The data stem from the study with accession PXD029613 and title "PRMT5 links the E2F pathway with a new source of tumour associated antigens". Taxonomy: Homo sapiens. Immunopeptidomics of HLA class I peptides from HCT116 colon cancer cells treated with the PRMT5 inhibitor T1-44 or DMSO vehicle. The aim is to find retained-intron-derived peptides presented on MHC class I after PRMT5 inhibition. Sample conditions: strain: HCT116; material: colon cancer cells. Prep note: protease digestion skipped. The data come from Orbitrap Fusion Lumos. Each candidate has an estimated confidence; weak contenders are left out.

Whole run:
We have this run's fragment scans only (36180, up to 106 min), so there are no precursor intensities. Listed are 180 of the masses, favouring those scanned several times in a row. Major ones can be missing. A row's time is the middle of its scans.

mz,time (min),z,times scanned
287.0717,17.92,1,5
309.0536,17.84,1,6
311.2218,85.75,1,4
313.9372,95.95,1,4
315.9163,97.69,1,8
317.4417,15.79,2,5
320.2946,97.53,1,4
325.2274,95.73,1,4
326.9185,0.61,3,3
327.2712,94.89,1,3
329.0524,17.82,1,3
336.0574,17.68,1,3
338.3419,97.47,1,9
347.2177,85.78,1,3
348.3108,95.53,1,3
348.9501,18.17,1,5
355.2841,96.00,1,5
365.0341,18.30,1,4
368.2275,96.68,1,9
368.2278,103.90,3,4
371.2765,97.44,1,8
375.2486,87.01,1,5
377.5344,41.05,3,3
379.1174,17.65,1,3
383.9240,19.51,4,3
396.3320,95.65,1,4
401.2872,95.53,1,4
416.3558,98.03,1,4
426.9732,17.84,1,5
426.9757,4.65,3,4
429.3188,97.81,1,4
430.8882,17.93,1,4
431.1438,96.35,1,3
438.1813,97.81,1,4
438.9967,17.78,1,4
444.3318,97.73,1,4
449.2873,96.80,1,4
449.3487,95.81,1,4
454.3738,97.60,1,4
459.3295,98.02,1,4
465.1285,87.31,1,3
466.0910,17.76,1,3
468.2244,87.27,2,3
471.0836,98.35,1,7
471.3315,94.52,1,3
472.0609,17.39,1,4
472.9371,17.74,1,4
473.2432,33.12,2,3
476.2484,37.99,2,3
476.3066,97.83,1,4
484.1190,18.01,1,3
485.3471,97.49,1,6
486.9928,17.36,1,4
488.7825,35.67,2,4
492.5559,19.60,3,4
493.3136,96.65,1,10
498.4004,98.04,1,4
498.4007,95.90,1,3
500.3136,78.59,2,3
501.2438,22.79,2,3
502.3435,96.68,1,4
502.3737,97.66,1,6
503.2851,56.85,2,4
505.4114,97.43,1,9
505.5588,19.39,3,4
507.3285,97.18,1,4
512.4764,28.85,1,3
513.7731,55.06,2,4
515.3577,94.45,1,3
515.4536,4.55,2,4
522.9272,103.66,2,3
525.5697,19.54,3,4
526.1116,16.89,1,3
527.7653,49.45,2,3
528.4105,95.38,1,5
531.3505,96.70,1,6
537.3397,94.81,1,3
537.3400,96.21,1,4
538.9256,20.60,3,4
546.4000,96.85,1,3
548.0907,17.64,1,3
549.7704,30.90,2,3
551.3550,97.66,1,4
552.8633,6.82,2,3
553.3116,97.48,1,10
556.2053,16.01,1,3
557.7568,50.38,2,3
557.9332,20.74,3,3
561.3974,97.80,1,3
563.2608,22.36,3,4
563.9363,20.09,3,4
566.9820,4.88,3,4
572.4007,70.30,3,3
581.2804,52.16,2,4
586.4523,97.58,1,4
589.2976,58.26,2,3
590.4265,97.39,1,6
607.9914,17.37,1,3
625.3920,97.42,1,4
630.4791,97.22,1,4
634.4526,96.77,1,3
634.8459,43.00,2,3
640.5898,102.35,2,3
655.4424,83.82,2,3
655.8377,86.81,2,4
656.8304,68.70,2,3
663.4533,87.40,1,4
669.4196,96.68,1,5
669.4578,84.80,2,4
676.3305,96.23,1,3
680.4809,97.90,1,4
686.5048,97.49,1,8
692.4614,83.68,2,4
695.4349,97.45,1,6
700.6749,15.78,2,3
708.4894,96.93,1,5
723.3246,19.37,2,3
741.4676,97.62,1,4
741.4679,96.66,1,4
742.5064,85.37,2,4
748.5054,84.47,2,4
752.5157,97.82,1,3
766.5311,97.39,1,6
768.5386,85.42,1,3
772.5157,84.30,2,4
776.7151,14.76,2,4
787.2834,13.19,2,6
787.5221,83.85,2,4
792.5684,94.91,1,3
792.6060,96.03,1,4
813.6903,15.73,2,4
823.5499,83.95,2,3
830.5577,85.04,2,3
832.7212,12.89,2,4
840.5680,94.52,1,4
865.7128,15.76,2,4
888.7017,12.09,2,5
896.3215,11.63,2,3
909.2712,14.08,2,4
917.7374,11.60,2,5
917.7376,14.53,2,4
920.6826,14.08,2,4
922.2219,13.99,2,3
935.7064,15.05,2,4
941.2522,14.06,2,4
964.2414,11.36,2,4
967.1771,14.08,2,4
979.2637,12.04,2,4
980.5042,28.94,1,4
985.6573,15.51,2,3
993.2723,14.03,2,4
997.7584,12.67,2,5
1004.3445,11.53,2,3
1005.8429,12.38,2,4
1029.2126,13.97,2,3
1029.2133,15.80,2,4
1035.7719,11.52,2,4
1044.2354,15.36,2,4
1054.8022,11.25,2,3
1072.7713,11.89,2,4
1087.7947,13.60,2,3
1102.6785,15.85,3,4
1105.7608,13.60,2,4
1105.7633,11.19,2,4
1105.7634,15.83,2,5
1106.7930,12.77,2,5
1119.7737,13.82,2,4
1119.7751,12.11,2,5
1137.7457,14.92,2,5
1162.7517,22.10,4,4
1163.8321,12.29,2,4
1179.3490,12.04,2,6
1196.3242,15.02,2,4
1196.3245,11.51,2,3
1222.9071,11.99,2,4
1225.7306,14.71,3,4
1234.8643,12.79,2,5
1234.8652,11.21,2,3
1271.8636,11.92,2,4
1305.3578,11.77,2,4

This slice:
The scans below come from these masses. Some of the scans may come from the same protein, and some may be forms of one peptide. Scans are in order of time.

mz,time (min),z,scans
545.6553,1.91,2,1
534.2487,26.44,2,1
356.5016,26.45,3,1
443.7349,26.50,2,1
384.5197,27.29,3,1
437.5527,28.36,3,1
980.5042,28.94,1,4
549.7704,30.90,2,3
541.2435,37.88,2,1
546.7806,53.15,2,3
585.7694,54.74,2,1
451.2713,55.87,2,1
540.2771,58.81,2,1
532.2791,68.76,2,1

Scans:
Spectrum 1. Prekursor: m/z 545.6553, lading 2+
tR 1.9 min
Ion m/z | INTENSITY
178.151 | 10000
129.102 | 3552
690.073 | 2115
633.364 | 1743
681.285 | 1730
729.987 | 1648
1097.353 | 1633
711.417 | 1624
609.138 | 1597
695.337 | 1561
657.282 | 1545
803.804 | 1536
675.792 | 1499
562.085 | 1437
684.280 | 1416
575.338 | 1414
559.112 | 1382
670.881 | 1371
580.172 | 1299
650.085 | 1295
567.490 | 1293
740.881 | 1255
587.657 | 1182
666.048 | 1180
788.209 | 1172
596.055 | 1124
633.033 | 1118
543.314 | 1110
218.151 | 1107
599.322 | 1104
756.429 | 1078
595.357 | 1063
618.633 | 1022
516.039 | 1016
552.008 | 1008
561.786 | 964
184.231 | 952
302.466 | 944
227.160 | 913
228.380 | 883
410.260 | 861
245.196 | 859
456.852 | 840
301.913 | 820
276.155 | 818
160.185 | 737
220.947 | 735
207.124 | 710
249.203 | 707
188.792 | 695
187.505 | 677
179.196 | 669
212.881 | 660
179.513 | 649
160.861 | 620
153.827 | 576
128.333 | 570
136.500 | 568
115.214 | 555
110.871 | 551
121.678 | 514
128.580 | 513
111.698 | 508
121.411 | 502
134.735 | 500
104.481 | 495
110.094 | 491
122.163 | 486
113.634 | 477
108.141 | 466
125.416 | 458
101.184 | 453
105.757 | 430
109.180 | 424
What each peak is: -
Candidates, best first: no confident match

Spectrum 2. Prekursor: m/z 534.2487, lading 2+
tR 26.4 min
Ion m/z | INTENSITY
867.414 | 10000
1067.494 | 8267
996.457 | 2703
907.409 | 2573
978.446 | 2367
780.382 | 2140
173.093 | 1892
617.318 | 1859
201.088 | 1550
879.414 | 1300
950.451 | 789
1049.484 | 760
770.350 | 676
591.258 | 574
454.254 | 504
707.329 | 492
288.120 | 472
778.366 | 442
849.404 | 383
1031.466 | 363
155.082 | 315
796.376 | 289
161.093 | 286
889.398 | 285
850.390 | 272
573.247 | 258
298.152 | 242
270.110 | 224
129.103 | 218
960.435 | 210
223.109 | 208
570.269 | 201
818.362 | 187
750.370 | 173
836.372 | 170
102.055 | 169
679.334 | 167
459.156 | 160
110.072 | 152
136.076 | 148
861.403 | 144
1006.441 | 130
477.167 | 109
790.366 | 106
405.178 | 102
What each peak is: {"y2+": 161.093, "y3+": 298.152, "y4+": 454.254, "y5+": 617.318, "y6+": 780.382, "y7+": 867.414, "y8+": 996.457, "b2+": 201.088, "b3+": 288.120, "b6+": 770.350, "b7+": 907.409, "b8+": 978.446, "y7-H2O+": 849.404, "y7-NH3+": 850.390, "b3-H2O+": 270.110, "b7-H2O+": 889.398, "b8-H2O+": 960.435, "a2+": 173.093, "a7+": 879.414, "a8+": 950.451, "parent+": 1067.494, "internal-SYYR": 570.269, "imm. E": 102.055, "imm. H": 110.072, "imm. Y": 136.076}
Candidates, best first:
  AESYYRHAA: firm, 99%
Source protein: Nonsense-mediated mRNA decay factor SMG7 (SMG7, Q92540)

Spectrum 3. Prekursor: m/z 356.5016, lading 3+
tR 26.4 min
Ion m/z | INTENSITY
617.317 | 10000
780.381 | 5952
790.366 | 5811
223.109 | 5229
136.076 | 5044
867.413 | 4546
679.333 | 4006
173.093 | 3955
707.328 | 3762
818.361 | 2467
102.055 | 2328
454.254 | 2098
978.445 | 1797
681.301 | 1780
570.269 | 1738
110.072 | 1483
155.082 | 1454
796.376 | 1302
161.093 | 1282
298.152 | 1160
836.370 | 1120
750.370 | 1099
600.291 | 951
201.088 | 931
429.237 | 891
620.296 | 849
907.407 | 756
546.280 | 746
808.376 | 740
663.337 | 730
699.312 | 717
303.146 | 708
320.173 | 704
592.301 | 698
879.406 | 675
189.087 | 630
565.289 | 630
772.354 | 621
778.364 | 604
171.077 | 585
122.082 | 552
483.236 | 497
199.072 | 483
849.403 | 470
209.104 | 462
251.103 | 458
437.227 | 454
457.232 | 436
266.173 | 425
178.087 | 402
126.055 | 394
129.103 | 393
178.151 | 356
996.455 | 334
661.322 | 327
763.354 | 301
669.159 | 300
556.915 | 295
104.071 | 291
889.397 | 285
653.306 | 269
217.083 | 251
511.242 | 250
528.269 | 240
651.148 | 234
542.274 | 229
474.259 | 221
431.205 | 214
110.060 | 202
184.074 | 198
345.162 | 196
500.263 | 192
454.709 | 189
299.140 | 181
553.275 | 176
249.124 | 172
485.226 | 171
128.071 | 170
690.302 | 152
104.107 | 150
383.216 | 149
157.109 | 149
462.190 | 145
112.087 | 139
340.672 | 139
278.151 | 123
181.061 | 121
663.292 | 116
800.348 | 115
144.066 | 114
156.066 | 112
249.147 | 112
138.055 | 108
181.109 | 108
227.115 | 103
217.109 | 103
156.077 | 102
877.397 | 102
Same neutral mass as scan 2, at another charge and at about the same time. The peaks in common include that scan's b8+, y2+, y3+, y4+, y5+, y6+, y7+ and y8+.
What each peak is: {"y2+": 161.093, "y3+": 298.152, "y4+": 454.254, "y5+": 617.317, "y6+": 780.381, "y7+": 867.413, "y8+": 996.455, "b2+": 201.088, "b7+": 907.407, "b8+": 978.445, "y4-NH3+": 437.227, "y5-NH3+": 600.291, "y6-NH3+": 763.354, "y7-H2O+": 849.403, "b7-H2O+": 889.397, "a2+": 173.093, "internal-HA-CO": 181.109, "internal-ES-CO": 189.087, "internal-ES-H2O": 199.072, "internal-HA": 209.104, "internal-ES": 217.083, "internal-SY-CO": 223.109, "internal-SY": 251.103, "internal-YR": 320.173, "internal-YRH": 457.232, "internal-YYR": 483.236, "internal-YRHA": 528.269, "internal-SYYR": 570.269, "internal-YYRH": 620.296, "imm. E": 102.055, "imm. H": 110.072, "imm. R-NH3": 112.087, "imm. Y": 136.076}
Candidates, best first:
  AESYYRHAA: firm, 99%
Source protein: Nonsense-mediated mRNA decay factor SMG7 (SMG7, Q92540)

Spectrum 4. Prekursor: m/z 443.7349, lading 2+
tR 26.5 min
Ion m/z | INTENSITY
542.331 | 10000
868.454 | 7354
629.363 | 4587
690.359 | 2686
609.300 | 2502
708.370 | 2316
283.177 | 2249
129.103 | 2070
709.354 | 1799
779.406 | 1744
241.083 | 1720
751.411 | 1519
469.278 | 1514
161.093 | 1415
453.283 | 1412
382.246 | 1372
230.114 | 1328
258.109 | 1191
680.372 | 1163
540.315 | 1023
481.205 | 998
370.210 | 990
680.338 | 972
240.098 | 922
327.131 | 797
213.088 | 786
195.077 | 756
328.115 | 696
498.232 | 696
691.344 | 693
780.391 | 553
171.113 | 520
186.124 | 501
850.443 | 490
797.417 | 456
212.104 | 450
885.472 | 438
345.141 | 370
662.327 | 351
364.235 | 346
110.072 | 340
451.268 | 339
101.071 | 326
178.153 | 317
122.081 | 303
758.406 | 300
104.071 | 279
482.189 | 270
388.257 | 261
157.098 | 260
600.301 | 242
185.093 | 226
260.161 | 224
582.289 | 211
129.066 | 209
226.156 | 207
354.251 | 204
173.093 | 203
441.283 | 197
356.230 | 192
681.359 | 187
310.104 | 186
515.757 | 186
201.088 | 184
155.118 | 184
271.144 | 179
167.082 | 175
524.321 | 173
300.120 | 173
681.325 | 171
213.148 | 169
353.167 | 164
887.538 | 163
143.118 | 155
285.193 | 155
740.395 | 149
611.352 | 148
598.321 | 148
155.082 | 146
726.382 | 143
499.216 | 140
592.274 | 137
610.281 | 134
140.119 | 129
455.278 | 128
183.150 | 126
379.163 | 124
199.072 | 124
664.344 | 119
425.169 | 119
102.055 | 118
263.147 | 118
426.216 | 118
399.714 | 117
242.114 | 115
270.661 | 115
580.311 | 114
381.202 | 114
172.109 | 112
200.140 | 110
What each peak is: {"y2+": 161.093, "y3+": 260.161, "y4+": 388.257, "y6+": 542.331, "y7+": 629.363, "y8+": 758.406, "b2+": 258.109, "b3+": 345.141, "b5+": 499.216, "b7+": 726.382, "b8+": 797.417, "y7-H2O+": 611.352, "y8-H2O+": 740.395, "b2-H2O+": 240.098, "b2-NH3+": 241.083, "b3-H2O+": 327.131, "b3-NH3+": 328.115, "b4-NH3+": 425.169, "b5-H2O+": 481.205, "b5-NH3+": 482.189, "b6-H2O+": 609.300, "b6-NH3+": 610.281, "b7-H2O+": 708.370, "b7-NH3+": 709.354, "b8-H2O+": 779.406, "b8-NH3+": 780.391, "a1+": 101.071, "a2+": 230.114, "internal-VA-CO": 143.118, "internal-PG": 155.082, "internal-SP-CO": 157.098, "internal-SP-H2O": 167.082, "internal-VA": 171.113, "internal-SP": 185.093, "internal-GK": 186.124, "internal-SPG": 242.114, "internal-PGK": 283.177, "internal-GKV": 285.193, "internal-GKVA": 356.230, "internal-SPGK": 370.210, "internal-PGKV": 382.246, "internal-PGKVA": 453.283, "imm. E": 102.055}
Candidates, best first:
  QESPGKVAA: firm, 99%
Source protein: DNA replication licensing factor MCM2 (MCM2, P49736)

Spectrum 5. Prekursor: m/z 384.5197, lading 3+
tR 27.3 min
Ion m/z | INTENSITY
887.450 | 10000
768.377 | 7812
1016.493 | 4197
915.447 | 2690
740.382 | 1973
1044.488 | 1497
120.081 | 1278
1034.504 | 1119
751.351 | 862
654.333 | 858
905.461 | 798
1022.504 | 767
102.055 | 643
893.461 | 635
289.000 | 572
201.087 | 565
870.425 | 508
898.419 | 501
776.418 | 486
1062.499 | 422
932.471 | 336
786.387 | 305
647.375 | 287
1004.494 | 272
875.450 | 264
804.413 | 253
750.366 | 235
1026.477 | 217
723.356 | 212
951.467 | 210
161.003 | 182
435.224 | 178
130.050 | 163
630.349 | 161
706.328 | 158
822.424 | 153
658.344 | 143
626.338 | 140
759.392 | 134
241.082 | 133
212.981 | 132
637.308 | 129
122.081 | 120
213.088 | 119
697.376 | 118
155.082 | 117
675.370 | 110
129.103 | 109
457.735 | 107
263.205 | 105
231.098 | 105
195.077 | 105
What each peak is: {"y7+": 893.461, "y8+": 1022.504, "b6+": 786.387, "b8+": 1062.499, "y2-H2O+": 201.087, "y7-H2O+": 875.450, "y8-H2O+": 1004.494, "b2-H2O+": 241.082, "b5-H2O+": 654.333, "b6-H2O+": 768.377, "b7-H2O+": 915.447, "b8-H2O+": 1044.488, "a1+": 102.055, "a2+": 231.098, "a8+": 1034.504, "imm. F": 120.081}
Candidates, best first:
  EETRRNFEA: firm, 99%
Source protein: Leucine--tRNA ligase, cytoplasmic (LARS1, Q9P2J5)

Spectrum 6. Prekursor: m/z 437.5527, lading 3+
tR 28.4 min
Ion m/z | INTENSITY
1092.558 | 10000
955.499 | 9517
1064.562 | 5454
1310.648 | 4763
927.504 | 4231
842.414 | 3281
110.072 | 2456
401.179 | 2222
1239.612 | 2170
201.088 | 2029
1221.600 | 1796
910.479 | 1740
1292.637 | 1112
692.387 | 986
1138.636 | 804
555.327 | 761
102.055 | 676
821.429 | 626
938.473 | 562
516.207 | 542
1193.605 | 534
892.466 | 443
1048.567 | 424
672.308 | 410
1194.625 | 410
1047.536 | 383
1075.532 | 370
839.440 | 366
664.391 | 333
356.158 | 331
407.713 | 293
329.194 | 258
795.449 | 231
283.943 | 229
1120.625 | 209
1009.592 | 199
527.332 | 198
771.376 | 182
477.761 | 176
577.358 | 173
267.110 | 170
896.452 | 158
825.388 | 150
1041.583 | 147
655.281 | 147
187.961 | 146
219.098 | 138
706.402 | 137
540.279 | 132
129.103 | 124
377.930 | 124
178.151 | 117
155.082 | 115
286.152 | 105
What each peak is: {"y2+": 219.098, "y3+": 356.158, "y5+": 540.279, "y7+": 795.449, "y8+": 910.479, "b2+": 286.152, "b3+": 401.179, "b4+": 516.207, "b5+": 672.308, "b6+": 771.376, "b7+": 842.414, "b8+": 955.499, "b9+": 1092.558, "b10+": 1221.600, "y2-H2O+": 201.088, "y8-H2O+": 892.466, "b5-NH3+": 655.281, "b7-NH3+": 825.388, "b8-NH3+": 938.473, "b9-NH3+": 1075.532, "a8+": 927.504, "a9+": 1064.562, "a10+": 1193.605, "parent+": 1310.648, "internal-HE": 267.110, "imm. E": 102.055, "imm. H": 110.072}
Candidates, best first:
  REDDRVAIHEA: firm, 99%
Source protein: DNA replication licensing factor MCM5 (MCM5, P33992)

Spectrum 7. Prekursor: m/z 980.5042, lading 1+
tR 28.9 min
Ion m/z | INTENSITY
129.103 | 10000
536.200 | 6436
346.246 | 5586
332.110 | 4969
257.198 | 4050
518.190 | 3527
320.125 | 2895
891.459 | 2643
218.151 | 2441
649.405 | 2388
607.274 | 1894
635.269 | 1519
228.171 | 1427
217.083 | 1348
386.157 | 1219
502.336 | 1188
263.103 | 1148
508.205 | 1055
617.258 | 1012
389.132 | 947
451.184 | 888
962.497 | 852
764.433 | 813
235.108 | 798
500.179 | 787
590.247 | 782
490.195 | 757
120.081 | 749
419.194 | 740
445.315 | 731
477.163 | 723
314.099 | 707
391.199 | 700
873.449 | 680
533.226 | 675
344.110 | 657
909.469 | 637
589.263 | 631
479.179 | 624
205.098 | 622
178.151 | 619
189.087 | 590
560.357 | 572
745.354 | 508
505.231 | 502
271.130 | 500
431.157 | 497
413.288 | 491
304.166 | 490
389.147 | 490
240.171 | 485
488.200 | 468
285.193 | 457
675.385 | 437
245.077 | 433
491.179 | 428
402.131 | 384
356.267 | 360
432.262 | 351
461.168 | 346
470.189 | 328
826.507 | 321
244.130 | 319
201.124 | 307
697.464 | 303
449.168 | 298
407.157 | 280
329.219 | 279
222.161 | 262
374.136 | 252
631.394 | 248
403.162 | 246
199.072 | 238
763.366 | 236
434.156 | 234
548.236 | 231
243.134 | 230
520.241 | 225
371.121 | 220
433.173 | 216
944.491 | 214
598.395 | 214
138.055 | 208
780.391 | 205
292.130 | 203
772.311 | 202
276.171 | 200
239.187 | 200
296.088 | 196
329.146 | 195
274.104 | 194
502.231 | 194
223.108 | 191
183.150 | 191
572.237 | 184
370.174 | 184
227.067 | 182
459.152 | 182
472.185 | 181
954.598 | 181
What each peak is: {"y2+": 218.151, "y3+": 346.246, "y4+": 445.315, "y5+": 502.336, "y6+": 649.405, "y7+": 764.433, "b2+": 217.083, "b3+": 332.110, "b4+": 479.179, "b5+": 536.200, "b6+": 635.269, "b7+": 763.366, "b8+": 891.459, "b4-H2O+": 461.168, "b5-H2O+": 518.190, "b6-H2O+": 617.258, "b7-H2O+": 745.354, "b8-H2O+": 873.449, "a2+": 189.087, "a4+": 451.184, "a5+": 508.205, "a6+": 607.274, "parent-H2O+": 962.497, "internal-FG": 205.098, "internal-ED-H2O": 227.067, "internal-VK": 228.171, "internal-DF-CO": 235.108, "internal-ED": 245.077, "internal-KK": 257.198, "internal-DF": 263.103, "internal-GVK": 285.193, "internal-FGV": 304.166, "internal-DFG": 320.125, "internal-VKK": 356.267, "internal-GVKK": 413.288, "internal-DFGV": 419.194, "internal-FGVK": 432.262, "internal-EDFG": 449.168, "imm. F": 120.081}
Candidates, best first:
  SEDFGVKKA: firm, 99%
Source protein: Ankyrin repeat domain-containing protein 10 (ANKRD10, Q9NXR5)

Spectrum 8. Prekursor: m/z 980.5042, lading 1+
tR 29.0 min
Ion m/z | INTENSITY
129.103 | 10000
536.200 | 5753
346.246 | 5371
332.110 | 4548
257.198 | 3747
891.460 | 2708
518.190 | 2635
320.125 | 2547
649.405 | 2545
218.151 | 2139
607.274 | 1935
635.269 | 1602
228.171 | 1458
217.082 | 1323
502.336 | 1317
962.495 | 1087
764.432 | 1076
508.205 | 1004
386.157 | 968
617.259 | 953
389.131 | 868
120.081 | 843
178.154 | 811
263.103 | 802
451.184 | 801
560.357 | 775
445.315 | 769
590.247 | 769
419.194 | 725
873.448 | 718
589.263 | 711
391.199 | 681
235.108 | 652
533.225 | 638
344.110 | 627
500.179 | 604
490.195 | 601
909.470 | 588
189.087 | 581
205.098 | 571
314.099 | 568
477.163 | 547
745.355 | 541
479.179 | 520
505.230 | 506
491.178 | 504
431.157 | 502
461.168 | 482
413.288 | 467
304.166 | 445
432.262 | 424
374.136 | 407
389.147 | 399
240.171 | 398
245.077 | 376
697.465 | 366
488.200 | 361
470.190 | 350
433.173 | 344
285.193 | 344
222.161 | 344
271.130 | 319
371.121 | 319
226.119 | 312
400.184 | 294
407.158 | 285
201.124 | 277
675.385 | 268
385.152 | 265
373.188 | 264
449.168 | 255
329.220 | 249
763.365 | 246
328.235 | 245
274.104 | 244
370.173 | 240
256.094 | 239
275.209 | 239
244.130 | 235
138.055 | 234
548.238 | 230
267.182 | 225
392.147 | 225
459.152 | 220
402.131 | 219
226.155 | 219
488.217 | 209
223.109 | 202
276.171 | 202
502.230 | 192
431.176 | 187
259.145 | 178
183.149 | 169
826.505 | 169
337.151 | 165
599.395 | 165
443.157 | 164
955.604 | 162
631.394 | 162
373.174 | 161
Same precursor as scan 7 and at about the same time. The peaks in common include that scan's b7+, b8+, y2+, y3+, y4+, y5+, y6+ and y7+.
What each peak is: {"y2+": 218.151, "y3+": 346.246, "y4+": 445.315, "y5+": 502.336, "y6+": 649.405, "y7+": 764.432, "b2+": 217.082, "b3+": 332.110, "b4+": 479.179, "b5+": 536.200, "b6+": 635.269, "b7+": 763.365, "b8+": 891.460, "y3-H2O+": 328.235, "b4-H2O+": 461.168, "b5-H2O+": 518.190, "b6-H2O+": 617.259, "b7-H2O+": 745.355, "b8-H2O+": 873.448, "a2+": 189.087, "a4+": 451.184, "a5+": 508.205, "a6+": 607.274, "parent-H2O+": 962.495, "internal-FG": 205.098, "internal-VK": 228.171, "internal-DF-CO": 235.108, "internal-ED": 245.077, "internal-KK": 257.198, "internal-DF": 263.103, "internal-GVK": 285.193, "internal-FGV": 304.166, "internal-DFG": 320.125, "internal-EDF-H2O": 374.136, "internal-EDF": 392.147, "internal-GVKK": 413.288, "internal-DFGV": 419.194, "internal-FGVK": 432.262, "internal-EDFG": 449.168, "imm. F": 120.081}
Candidates, best first:
  SEDFGVKKA: firm, 99%
Source protein: Ankyrin repeat domain-containing protein 10 (ANKRD10, Q9NXR5)

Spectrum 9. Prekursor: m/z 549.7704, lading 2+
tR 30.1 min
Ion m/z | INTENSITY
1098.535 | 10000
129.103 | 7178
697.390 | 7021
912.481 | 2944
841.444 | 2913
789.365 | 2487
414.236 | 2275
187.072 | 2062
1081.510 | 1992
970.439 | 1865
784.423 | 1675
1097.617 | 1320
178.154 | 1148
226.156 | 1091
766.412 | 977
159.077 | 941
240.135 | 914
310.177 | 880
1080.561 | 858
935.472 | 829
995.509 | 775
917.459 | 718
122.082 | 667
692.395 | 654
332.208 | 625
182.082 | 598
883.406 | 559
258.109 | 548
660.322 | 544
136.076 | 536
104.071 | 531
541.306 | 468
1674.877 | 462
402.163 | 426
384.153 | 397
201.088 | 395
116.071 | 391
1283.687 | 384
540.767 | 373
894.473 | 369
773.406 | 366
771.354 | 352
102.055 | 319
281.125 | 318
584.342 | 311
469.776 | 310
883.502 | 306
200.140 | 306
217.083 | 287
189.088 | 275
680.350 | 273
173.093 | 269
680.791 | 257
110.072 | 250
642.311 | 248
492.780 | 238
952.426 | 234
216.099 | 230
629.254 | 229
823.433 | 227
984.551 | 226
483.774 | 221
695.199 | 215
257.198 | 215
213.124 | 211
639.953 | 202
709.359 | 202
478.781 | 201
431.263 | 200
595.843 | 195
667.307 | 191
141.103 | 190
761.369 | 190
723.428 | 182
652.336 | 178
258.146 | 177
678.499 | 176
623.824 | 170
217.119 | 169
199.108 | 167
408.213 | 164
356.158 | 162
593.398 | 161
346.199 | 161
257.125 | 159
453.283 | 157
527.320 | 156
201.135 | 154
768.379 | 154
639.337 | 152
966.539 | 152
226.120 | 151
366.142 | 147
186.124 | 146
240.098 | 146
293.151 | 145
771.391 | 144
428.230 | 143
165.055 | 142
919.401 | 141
What each peak is: {"y1+": 182.082, "y2+": 310.177, "y5+": 639.337, "y6+": 768.379, "y7+": 883.406, "y8+": 970.439, "b6+": 660.322, "b7+": 789.365, "b8+": 917.459, "y2-NH3+": 293.151, "y8-H2O+": 952.426, "b2-NH3+": 199.108, "b6-H2O+": 642.311, "b7-H2O+": 771.354, "a7+": 761.369, "parent-H2O++": 540.767, "parent+": 1098.535, "imm. E": 102.055, "imm. Y": 136.076}
Candidates, best first:
  KSDESLEKY: good, 90%
Source protein: Chromodomain-helicase-DNA-binding protein 7 (CHD7, Q9P2D1)

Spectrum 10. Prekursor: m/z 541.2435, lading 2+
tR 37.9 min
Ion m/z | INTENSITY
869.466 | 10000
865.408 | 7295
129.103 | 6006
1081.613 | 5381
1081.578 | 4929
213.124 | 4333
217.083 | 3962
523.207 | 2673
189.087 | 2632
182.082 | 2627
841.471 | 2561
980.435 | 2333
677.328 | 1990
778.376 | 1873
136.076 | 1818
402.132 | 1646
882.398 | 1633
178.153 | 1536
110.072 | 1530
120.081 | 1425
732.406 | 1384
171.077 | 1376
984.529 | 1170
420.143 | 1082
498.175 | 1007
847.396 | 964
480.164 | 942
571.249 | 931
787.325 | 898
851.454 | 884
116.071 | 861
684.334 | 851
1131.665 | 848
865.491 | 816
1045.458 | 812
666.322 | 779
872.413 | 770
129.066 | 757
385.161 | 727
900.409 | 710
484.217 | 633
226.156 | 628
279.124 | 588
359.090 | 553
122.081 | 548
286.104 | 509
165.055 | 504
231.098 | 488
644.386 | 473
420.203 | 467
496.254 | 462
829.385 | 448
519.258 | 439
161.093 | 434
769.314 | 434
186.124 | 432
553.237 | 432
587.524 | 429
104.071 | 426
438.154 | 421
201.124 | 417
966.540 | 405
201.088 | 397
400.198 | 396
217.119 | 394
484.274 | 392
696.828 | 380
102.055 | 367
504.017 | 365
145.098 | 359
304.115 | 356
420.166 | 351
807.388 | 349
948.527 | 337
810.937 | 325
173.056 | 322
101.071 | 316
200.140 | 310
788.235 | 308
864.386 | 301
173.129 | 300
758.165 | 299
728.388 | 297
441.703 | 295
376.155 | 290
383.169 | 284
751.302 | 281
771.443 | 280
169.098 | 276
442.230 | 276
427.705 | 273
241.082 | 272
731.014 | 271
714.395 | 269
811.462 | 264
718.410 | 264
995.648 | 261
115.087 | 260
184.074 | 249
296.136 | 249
What each peak is: {"y1+": 182.082, "y4+": 519.258, "y6+": 677.328, "y7+": 778.376, "y8+": 865.408, "y9+": 980.435, "b2+": 217.083, "b3+": 304.115, "b8+": 787.325, "b9+": 900.409, "y8-H2O+": 847.396, "b3-H2O+": 286.104, "b8-H2O+": 769.314, "b8-H2O++": 385.161, "b9-H2O+": 882.398, "b9-H2O++": 441.703, "a2+": 189.087, "a9+": 872.413, "internal-GTH": 296.136, "internal-GTHS": 383.169, "imm. H": 110.072, "imm. Y": 136.076}
Candidates, best first:
  TDSTGTHSLY: firm, 99%
Source protein: Signal-induced proliferation-associated 1-like protein 1 (SIPA1L1, O43166) (or a close relative)

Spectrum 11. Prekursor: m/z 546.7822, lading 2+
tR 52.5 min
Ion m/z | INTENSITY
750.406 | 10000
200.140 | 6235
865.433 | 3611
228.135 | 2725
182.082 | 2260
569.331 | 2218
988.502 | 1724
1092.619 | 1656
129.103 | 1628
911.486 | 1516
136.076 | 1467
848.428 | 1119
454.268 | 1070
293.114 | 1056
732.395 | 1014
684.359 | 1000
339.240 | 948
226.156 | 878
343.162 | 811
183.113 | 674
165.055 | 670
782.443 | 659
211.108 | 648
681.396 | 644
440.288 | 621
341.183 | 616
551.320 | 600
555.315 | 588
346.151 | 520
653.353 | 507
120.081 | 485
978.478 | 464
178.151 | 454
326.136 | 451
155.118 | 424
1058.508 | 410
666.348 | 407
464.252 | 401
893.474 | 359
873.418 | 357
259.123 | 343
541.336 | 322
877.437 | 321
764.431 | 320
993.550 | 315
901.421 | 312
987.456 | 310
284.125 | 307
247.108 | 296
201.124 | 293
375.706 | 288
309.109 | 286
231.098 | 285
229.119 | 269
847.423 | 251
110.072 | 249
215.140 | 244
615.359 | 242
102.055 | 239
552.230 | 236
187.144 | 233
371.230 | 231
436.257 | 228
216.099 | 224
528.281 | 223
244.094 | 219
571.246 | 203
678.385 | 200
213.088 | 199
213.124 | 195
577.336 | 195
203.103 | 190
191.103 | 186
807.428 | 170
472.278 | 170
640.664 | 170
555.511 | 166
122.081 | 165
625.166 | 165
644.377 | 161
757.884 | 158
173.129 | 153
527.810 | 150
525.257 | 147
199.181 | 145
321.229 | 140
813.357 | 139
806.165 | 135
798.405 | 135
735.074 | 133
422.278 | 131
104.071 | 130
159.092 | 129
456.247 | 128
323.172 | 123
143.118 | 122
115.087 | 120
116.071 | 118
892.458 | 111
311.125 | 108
What each peak is: {"y1+": 182.082, "y2+": 311.125, "y4+": 525.257, "y5+": 653.353, "y6+": 750.406, "y6++": 375.706, "y7+": 865.433, "b2+": 228.135, "b3+": 343.162, "b6+": 681.396, "b7+": 782.443, "b8+": 911.486, "b8++": 456.247, "y2-H2O+": 293.114, "y6-H2O+": 732.395, "y7-H2O+": 847.423, "b2-NH3+": 211.108, "b3-NH3+": 326.136, "b7-H2O+": 764.431, "b8-H2O+": 893.474, "a2+": 200.140, "internal-IT-CO": 187.144, "internal-LD-CO": 201.124, "internal-TE-CO": 203.103, "internal-DP": 213.088, "internal-IT": 215.140, "internal-PK": 226.156, "internal-LD": 229.119, "internal-TE": 231.098, "internal-PKI": 339.240, "internal-DPK": 341.183, "internal-PKIT": 440.288, "internal-LDPK": 454.268, "internal-KITE": 472.278, "internal-PKITE": 569.331, "imm. E": 102.055, "imm. Y": 136.076}
Candidates, best first:
  NLDPKITEY: firm, 99%
Source protein: Probable RNA-binding protein 18 (RBM18, Q96H35)

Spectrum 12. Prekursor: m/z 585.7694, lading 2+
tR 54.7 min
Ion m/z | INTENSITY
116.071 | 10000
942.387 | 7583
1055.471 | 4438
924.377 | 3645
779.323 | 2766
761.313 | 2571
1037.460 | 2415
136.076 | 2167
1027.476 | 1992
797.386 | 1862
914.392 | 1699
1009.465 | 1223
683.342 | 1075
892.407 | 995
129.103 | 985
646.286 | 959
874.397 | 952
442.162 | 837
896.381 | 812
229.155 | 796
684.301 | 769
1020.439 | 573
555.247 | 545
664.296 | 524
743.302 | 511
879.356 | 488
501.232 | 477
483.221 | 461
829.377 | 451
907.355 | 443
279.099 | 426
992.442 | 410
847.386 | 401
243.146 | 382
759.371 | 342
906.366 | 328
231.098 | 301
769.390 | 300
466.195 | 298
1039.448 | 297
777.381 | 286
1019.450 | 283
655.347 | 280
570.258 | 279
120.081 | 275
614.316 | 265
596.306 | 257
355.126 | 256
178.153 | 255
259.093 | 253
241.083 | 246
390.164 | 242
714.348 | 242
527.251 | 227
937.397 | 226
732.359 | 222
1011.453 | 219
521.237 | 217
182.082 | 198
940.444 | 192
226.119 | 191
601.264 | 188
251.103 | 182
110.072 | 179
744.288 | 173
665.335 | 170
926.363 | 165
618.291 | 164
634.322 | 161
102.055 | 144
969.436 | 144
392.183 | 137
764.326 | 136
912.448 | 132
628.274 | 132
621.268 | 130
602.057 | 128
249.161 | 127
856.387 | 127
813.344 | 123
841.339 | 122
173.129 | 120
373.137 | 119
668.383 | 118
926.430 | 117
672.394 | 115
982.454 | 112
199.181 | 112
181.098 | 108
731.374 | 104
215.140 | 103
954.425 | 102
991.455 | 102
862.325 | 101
What each peak is: {"y1+": 116.071, "y2+": 229.155, "y7+": 912.448, "b2+": 259.093, "b3+": 373.137, "b4+": 501.232, "b5+": 664.296, "b6+": 779.323, "b6++": 390.164, "b7+": 942.387, "b8+": 1055.471, "b2-H2O+": 241.083, "b3-H2O+": 355.126, "b4-H2O+": 483.221, "b5-H2O+": 646.286, "b6-H2O+": 761.313, "b7-H2O+": 924.377, "b8-H2O+": 1037.460, "a1+": 102.055, "a2+": 231.098, "a7+": 914.392, "a8+": 1027.476, "internal-NK": 243.146, "internal-YD-CO": 251.103, "internal-YD": 279.099, "internal-DYL": 392.183, "internal-YDY": 442.162, "internal-NKYD": 521.237, "internal-YDYL": 555.247, "internal-KYDY": 570.258, "imm. Y": 136.076}
Candidates, best first:
  EENKYDYLP: firm, 99%
Source protein: UDP-sugar transporter protein SLC35A5 (SLC35A5, Q9BS91)

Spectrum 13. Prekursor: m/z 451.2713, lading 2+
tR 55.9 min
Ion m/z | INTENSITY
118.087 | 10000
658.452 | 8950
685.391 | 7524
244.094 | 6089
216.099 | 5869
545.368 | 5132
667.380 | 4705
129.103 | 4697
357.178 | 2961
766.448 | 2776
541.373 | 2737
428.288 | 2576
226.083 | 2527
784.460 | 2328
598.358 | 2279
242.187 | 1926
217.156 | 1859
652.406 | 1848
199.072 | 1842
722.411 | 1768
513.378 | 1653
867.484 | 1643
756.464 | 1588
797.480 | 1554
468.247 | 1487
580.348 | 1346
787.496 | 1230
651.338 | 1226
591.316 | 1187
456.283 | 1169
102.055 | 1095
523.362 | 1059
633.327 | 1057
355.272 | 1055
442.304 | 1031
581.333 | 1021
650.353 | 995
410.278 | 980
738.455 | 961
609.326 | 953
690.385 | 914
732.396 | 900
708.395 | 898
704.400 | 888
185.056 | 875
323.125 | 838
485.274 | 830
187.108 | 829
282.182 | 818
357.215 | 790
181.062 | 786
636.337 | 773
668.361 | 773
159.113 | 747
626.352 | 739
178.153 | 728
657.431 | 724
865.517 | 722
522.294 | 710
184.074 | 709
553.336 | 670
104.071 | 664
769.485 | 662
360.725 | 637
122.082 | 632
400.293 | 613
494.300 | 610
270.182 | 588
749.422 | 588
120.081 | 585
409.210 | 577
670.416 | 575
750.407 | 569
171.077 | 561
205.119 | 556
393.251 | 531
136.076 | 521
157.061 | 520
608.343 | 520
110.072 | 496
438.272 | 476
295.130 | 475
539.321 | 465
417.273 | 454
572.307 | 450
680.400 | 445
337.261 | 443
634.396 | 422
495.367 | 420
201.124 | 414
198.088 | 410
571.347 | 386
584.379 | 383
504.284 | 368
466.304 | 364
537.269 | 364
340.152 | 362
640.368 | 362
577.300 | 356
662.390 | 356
What each peak is: {"y1+": 118.087, "y2+": 217.156, "y4+": 417.273, "y5+": 545.368, "y6+": 658.452, "y7+": 787.496, "b2+": 244.094, "b3+": 357.178, "b4+": 485.274, "b5+": 598.358, "b6+": 685.391, "b7+": 784.460, "y7-H2O+": 769.485, "b2-H2O+": 226.083, "b3-NH3+": 340.152, "b4-NH3+": 468.247, "b5-H2O+": 580.348, "b5-NH3+": 581.333, "b6-H2O+": 667.380, "b6-NH3+": 668.361, "b7-H2O+": 766.448, "a2+": 216.099, "a7+": 756.464, "internal-SV-CO": 159.113, "internal-SV": 187.108, "internal-LS": 201.124, "internal-LK": 242.187, "internal-LKL": 355.272, "internal-KLSV": 428.288, "internal-LKLS": 442.304, "imm. E": 102.055}
Candidates, best first:
  NELKLSVV: firm, 99%
Source protein: Kinetochore protein Nuf2 (NUF2, Q9BZD4)

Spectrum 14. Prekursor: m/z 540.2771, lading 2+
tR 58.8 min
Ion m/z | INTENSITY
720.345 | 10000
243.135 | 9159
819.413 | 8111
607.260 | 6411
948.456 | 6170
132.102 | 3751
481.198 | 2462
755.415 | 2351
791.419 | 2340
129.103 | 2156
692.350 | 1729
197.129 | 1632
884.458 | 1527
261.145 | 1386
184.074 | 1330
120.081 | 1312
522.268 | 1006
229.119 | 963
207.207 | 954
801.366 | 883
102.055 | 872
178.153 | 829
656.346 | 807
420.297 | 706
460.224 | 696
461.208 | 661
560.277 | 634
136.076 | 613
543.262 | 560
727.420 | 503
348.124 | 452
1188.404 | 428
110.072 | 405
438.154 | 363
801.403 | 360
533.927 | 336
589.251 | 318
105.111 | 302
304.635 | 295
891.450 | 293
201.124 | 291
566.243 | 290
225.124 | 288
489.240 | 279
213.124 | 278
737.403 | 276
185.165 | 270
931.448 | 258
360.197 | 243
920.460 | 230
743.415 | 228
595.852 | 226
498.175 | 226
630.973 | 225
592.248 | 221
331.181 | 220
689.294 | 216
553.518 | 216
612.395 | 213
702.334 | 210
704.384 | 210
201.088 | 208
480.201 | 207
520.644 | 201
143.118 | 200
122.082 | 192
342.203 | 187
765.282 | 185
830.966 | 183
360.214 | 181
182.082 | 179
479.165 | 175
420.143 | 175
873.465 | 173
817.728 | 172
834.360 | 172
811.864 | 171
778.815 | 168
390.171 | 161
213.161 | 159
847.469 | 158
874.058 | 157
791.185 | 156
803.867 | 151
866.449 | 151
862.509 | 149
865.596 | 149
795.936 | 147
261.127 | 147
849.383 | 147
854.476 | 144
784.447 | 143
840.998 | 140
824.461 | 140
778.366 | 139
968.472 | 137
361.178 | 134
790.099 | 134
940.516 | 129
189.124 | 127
What each peak is: {"y1+": 132.102, "y2+": 261.145, "y3+": 360.214, "b3+": 331.181, "b4+": 460.224, "b5+": 607.260, "b6+": 720.345, "b7+": 819.413, "b8+": 948.456, "y2-H2O+": 243.135, "y3-H2O+": 342.203, "b5-CH4SO+": 543.262, "b5-H2O+": 589.251, "b6-CH4SO+": 656.346, "b6-H2O+": 702.334, "b7-CH4SO+": 755.415, "b7-H2O+": 801.403, "b8-CH4SO+": 884.458, "a6+": 692.350, "a7+": 791.419, "a8+": 920.460, "internal-LV-CO": 185.165, "internal-AE": 201.088, "internal-VE-CO": 201.124, "internal-LV": 213.161, "internal-VE": 229.119, "internal-M(ox)L": 261.127, "internal-AEM(ox)": 348.124, "internal-M(ox)LV": 360.197, "internal-EM(ox)L": 390.171, "internal-AEM(ox)L": 461.208, "internal-MAEM(ox)": 479.165, "internal-EM(ox)LV": 489.240, "imm. E": 102.055}
Candidates, best first:
  KMAEM(ox)LVEL: firm, 99%
Source protein: MORF4 family-associated protein 1-like 1 (MRFAP1L1, Q96HT8) (or a close relative)

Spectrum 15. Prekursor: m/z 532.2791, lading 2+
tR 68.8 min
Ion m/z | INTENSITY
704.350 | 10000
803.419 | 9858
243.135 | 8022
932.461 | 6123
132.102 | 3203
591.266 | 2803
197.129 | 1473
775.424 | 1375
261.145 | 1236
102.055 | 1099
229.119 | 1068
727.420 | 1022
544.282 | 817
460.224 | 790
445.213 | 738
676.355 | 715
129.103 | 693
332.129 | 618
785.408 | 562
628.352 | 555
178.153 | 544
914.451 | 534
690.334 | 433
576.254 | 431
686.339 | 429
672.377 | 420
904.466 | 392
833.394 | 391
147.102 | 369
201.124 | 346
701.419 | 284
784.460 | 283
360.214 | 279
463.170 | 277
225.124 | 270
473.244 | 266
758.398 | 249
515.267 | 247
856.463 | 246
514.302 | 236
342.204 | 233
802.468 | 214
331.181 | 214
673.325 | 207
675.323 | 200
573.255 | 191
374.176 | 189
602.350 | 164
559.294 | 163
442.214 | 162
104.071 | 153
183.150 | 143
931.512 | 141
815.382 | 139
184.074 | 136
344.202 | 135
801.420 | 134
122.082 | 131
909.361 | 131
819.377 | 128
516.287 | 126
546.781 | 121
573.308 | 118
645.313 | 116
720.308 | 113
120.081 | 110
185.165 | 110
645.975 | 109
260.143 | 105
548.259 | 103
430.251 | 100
Relative to scan 14, this peptide measures about 16.00 Da lighter. Shared peaks include that scan's b3+, b4+, y1+, y2+ and y3+. Moved by the same mass: that scan's b5+ to 591.266, b6+ to 704.350, b7+ to 803.419, b8+ to 932.461.
What each peak is: {"y1+": 132.102, "y2+": 261.145, "y3+": 360.214, "b2+": 260.143, "b3+": 331.181, "b4+": 460.224, "b5+": 591.266, "b6+": 704.350, "b7+": 803.419, "b8+": 932.461, "y2-H2O+": 243.135, "y3-H2O+": 342.204, "b4-H2O+": 442.214, "b5-H2O+": 573.255, "b6-H2O+": 686.339, "b7-H2O+": 785.408, "b8-H2O+": 914.451, "a6+": 676.355, "a7+": 775.424, "a8+": 904.466, "internal-VE-CO": 201.124, "internal-VE": 229.119, "internal-MAE": 332.129, "internal-MLV": 344.202, "internal-EML": 374.176, "internal-AEML": 445.213, "internal-MAEM": 463.170, "internal-EMLV": 473.244, "imm. E": 102.055}
Candidates, best first:
  KMAEMLVEL: firm, 99%
Source protein: MORF4 family-associated protein 1-like 1 (MRFAP1L1, Q96HT8) (or a close relative)

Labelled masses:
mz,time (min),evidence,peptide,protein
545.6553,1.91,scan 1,not assigned,-
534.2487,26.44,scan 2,AESYYRHAA,SMG7
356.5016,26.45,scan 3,AESYYRHAA,SMG7
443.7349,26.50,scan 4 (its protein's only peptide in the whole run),QESPGKVAA,MCM2 (rests on one peptide)
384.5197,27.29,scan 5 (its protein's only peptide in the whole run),EETRRNFEA,LARS1 (rests on one peptide)
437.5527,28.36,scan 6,REDDRVAIHEA,MCM5
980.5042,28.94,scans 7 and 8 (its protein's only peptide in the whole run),SEDFGVKKA,ANKRD10 (rests on one peptide)
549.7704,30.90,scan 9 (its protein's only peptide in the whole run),KSDESLEKY,CHD7 (rests on one peptide)
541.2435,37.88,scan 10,TDSTGTHSLY,SIPA1L1 (or a close relative)
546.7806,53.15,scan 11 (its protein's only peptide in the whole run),NLDPKITEY,RBM18 (rests on one peptide)
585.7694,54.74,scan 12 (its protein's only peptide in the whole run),EENKYDYLP,SLC35A5 (rests on one peptide)
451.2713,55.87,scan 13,NELKLSVV,NUF2
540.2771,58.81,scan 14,KMAEM(ox)LVEL,MRFAP1L1 (or a close relative)
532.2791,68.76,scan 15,KMAEMLVEL,MRFAP1L1 (or a close relative)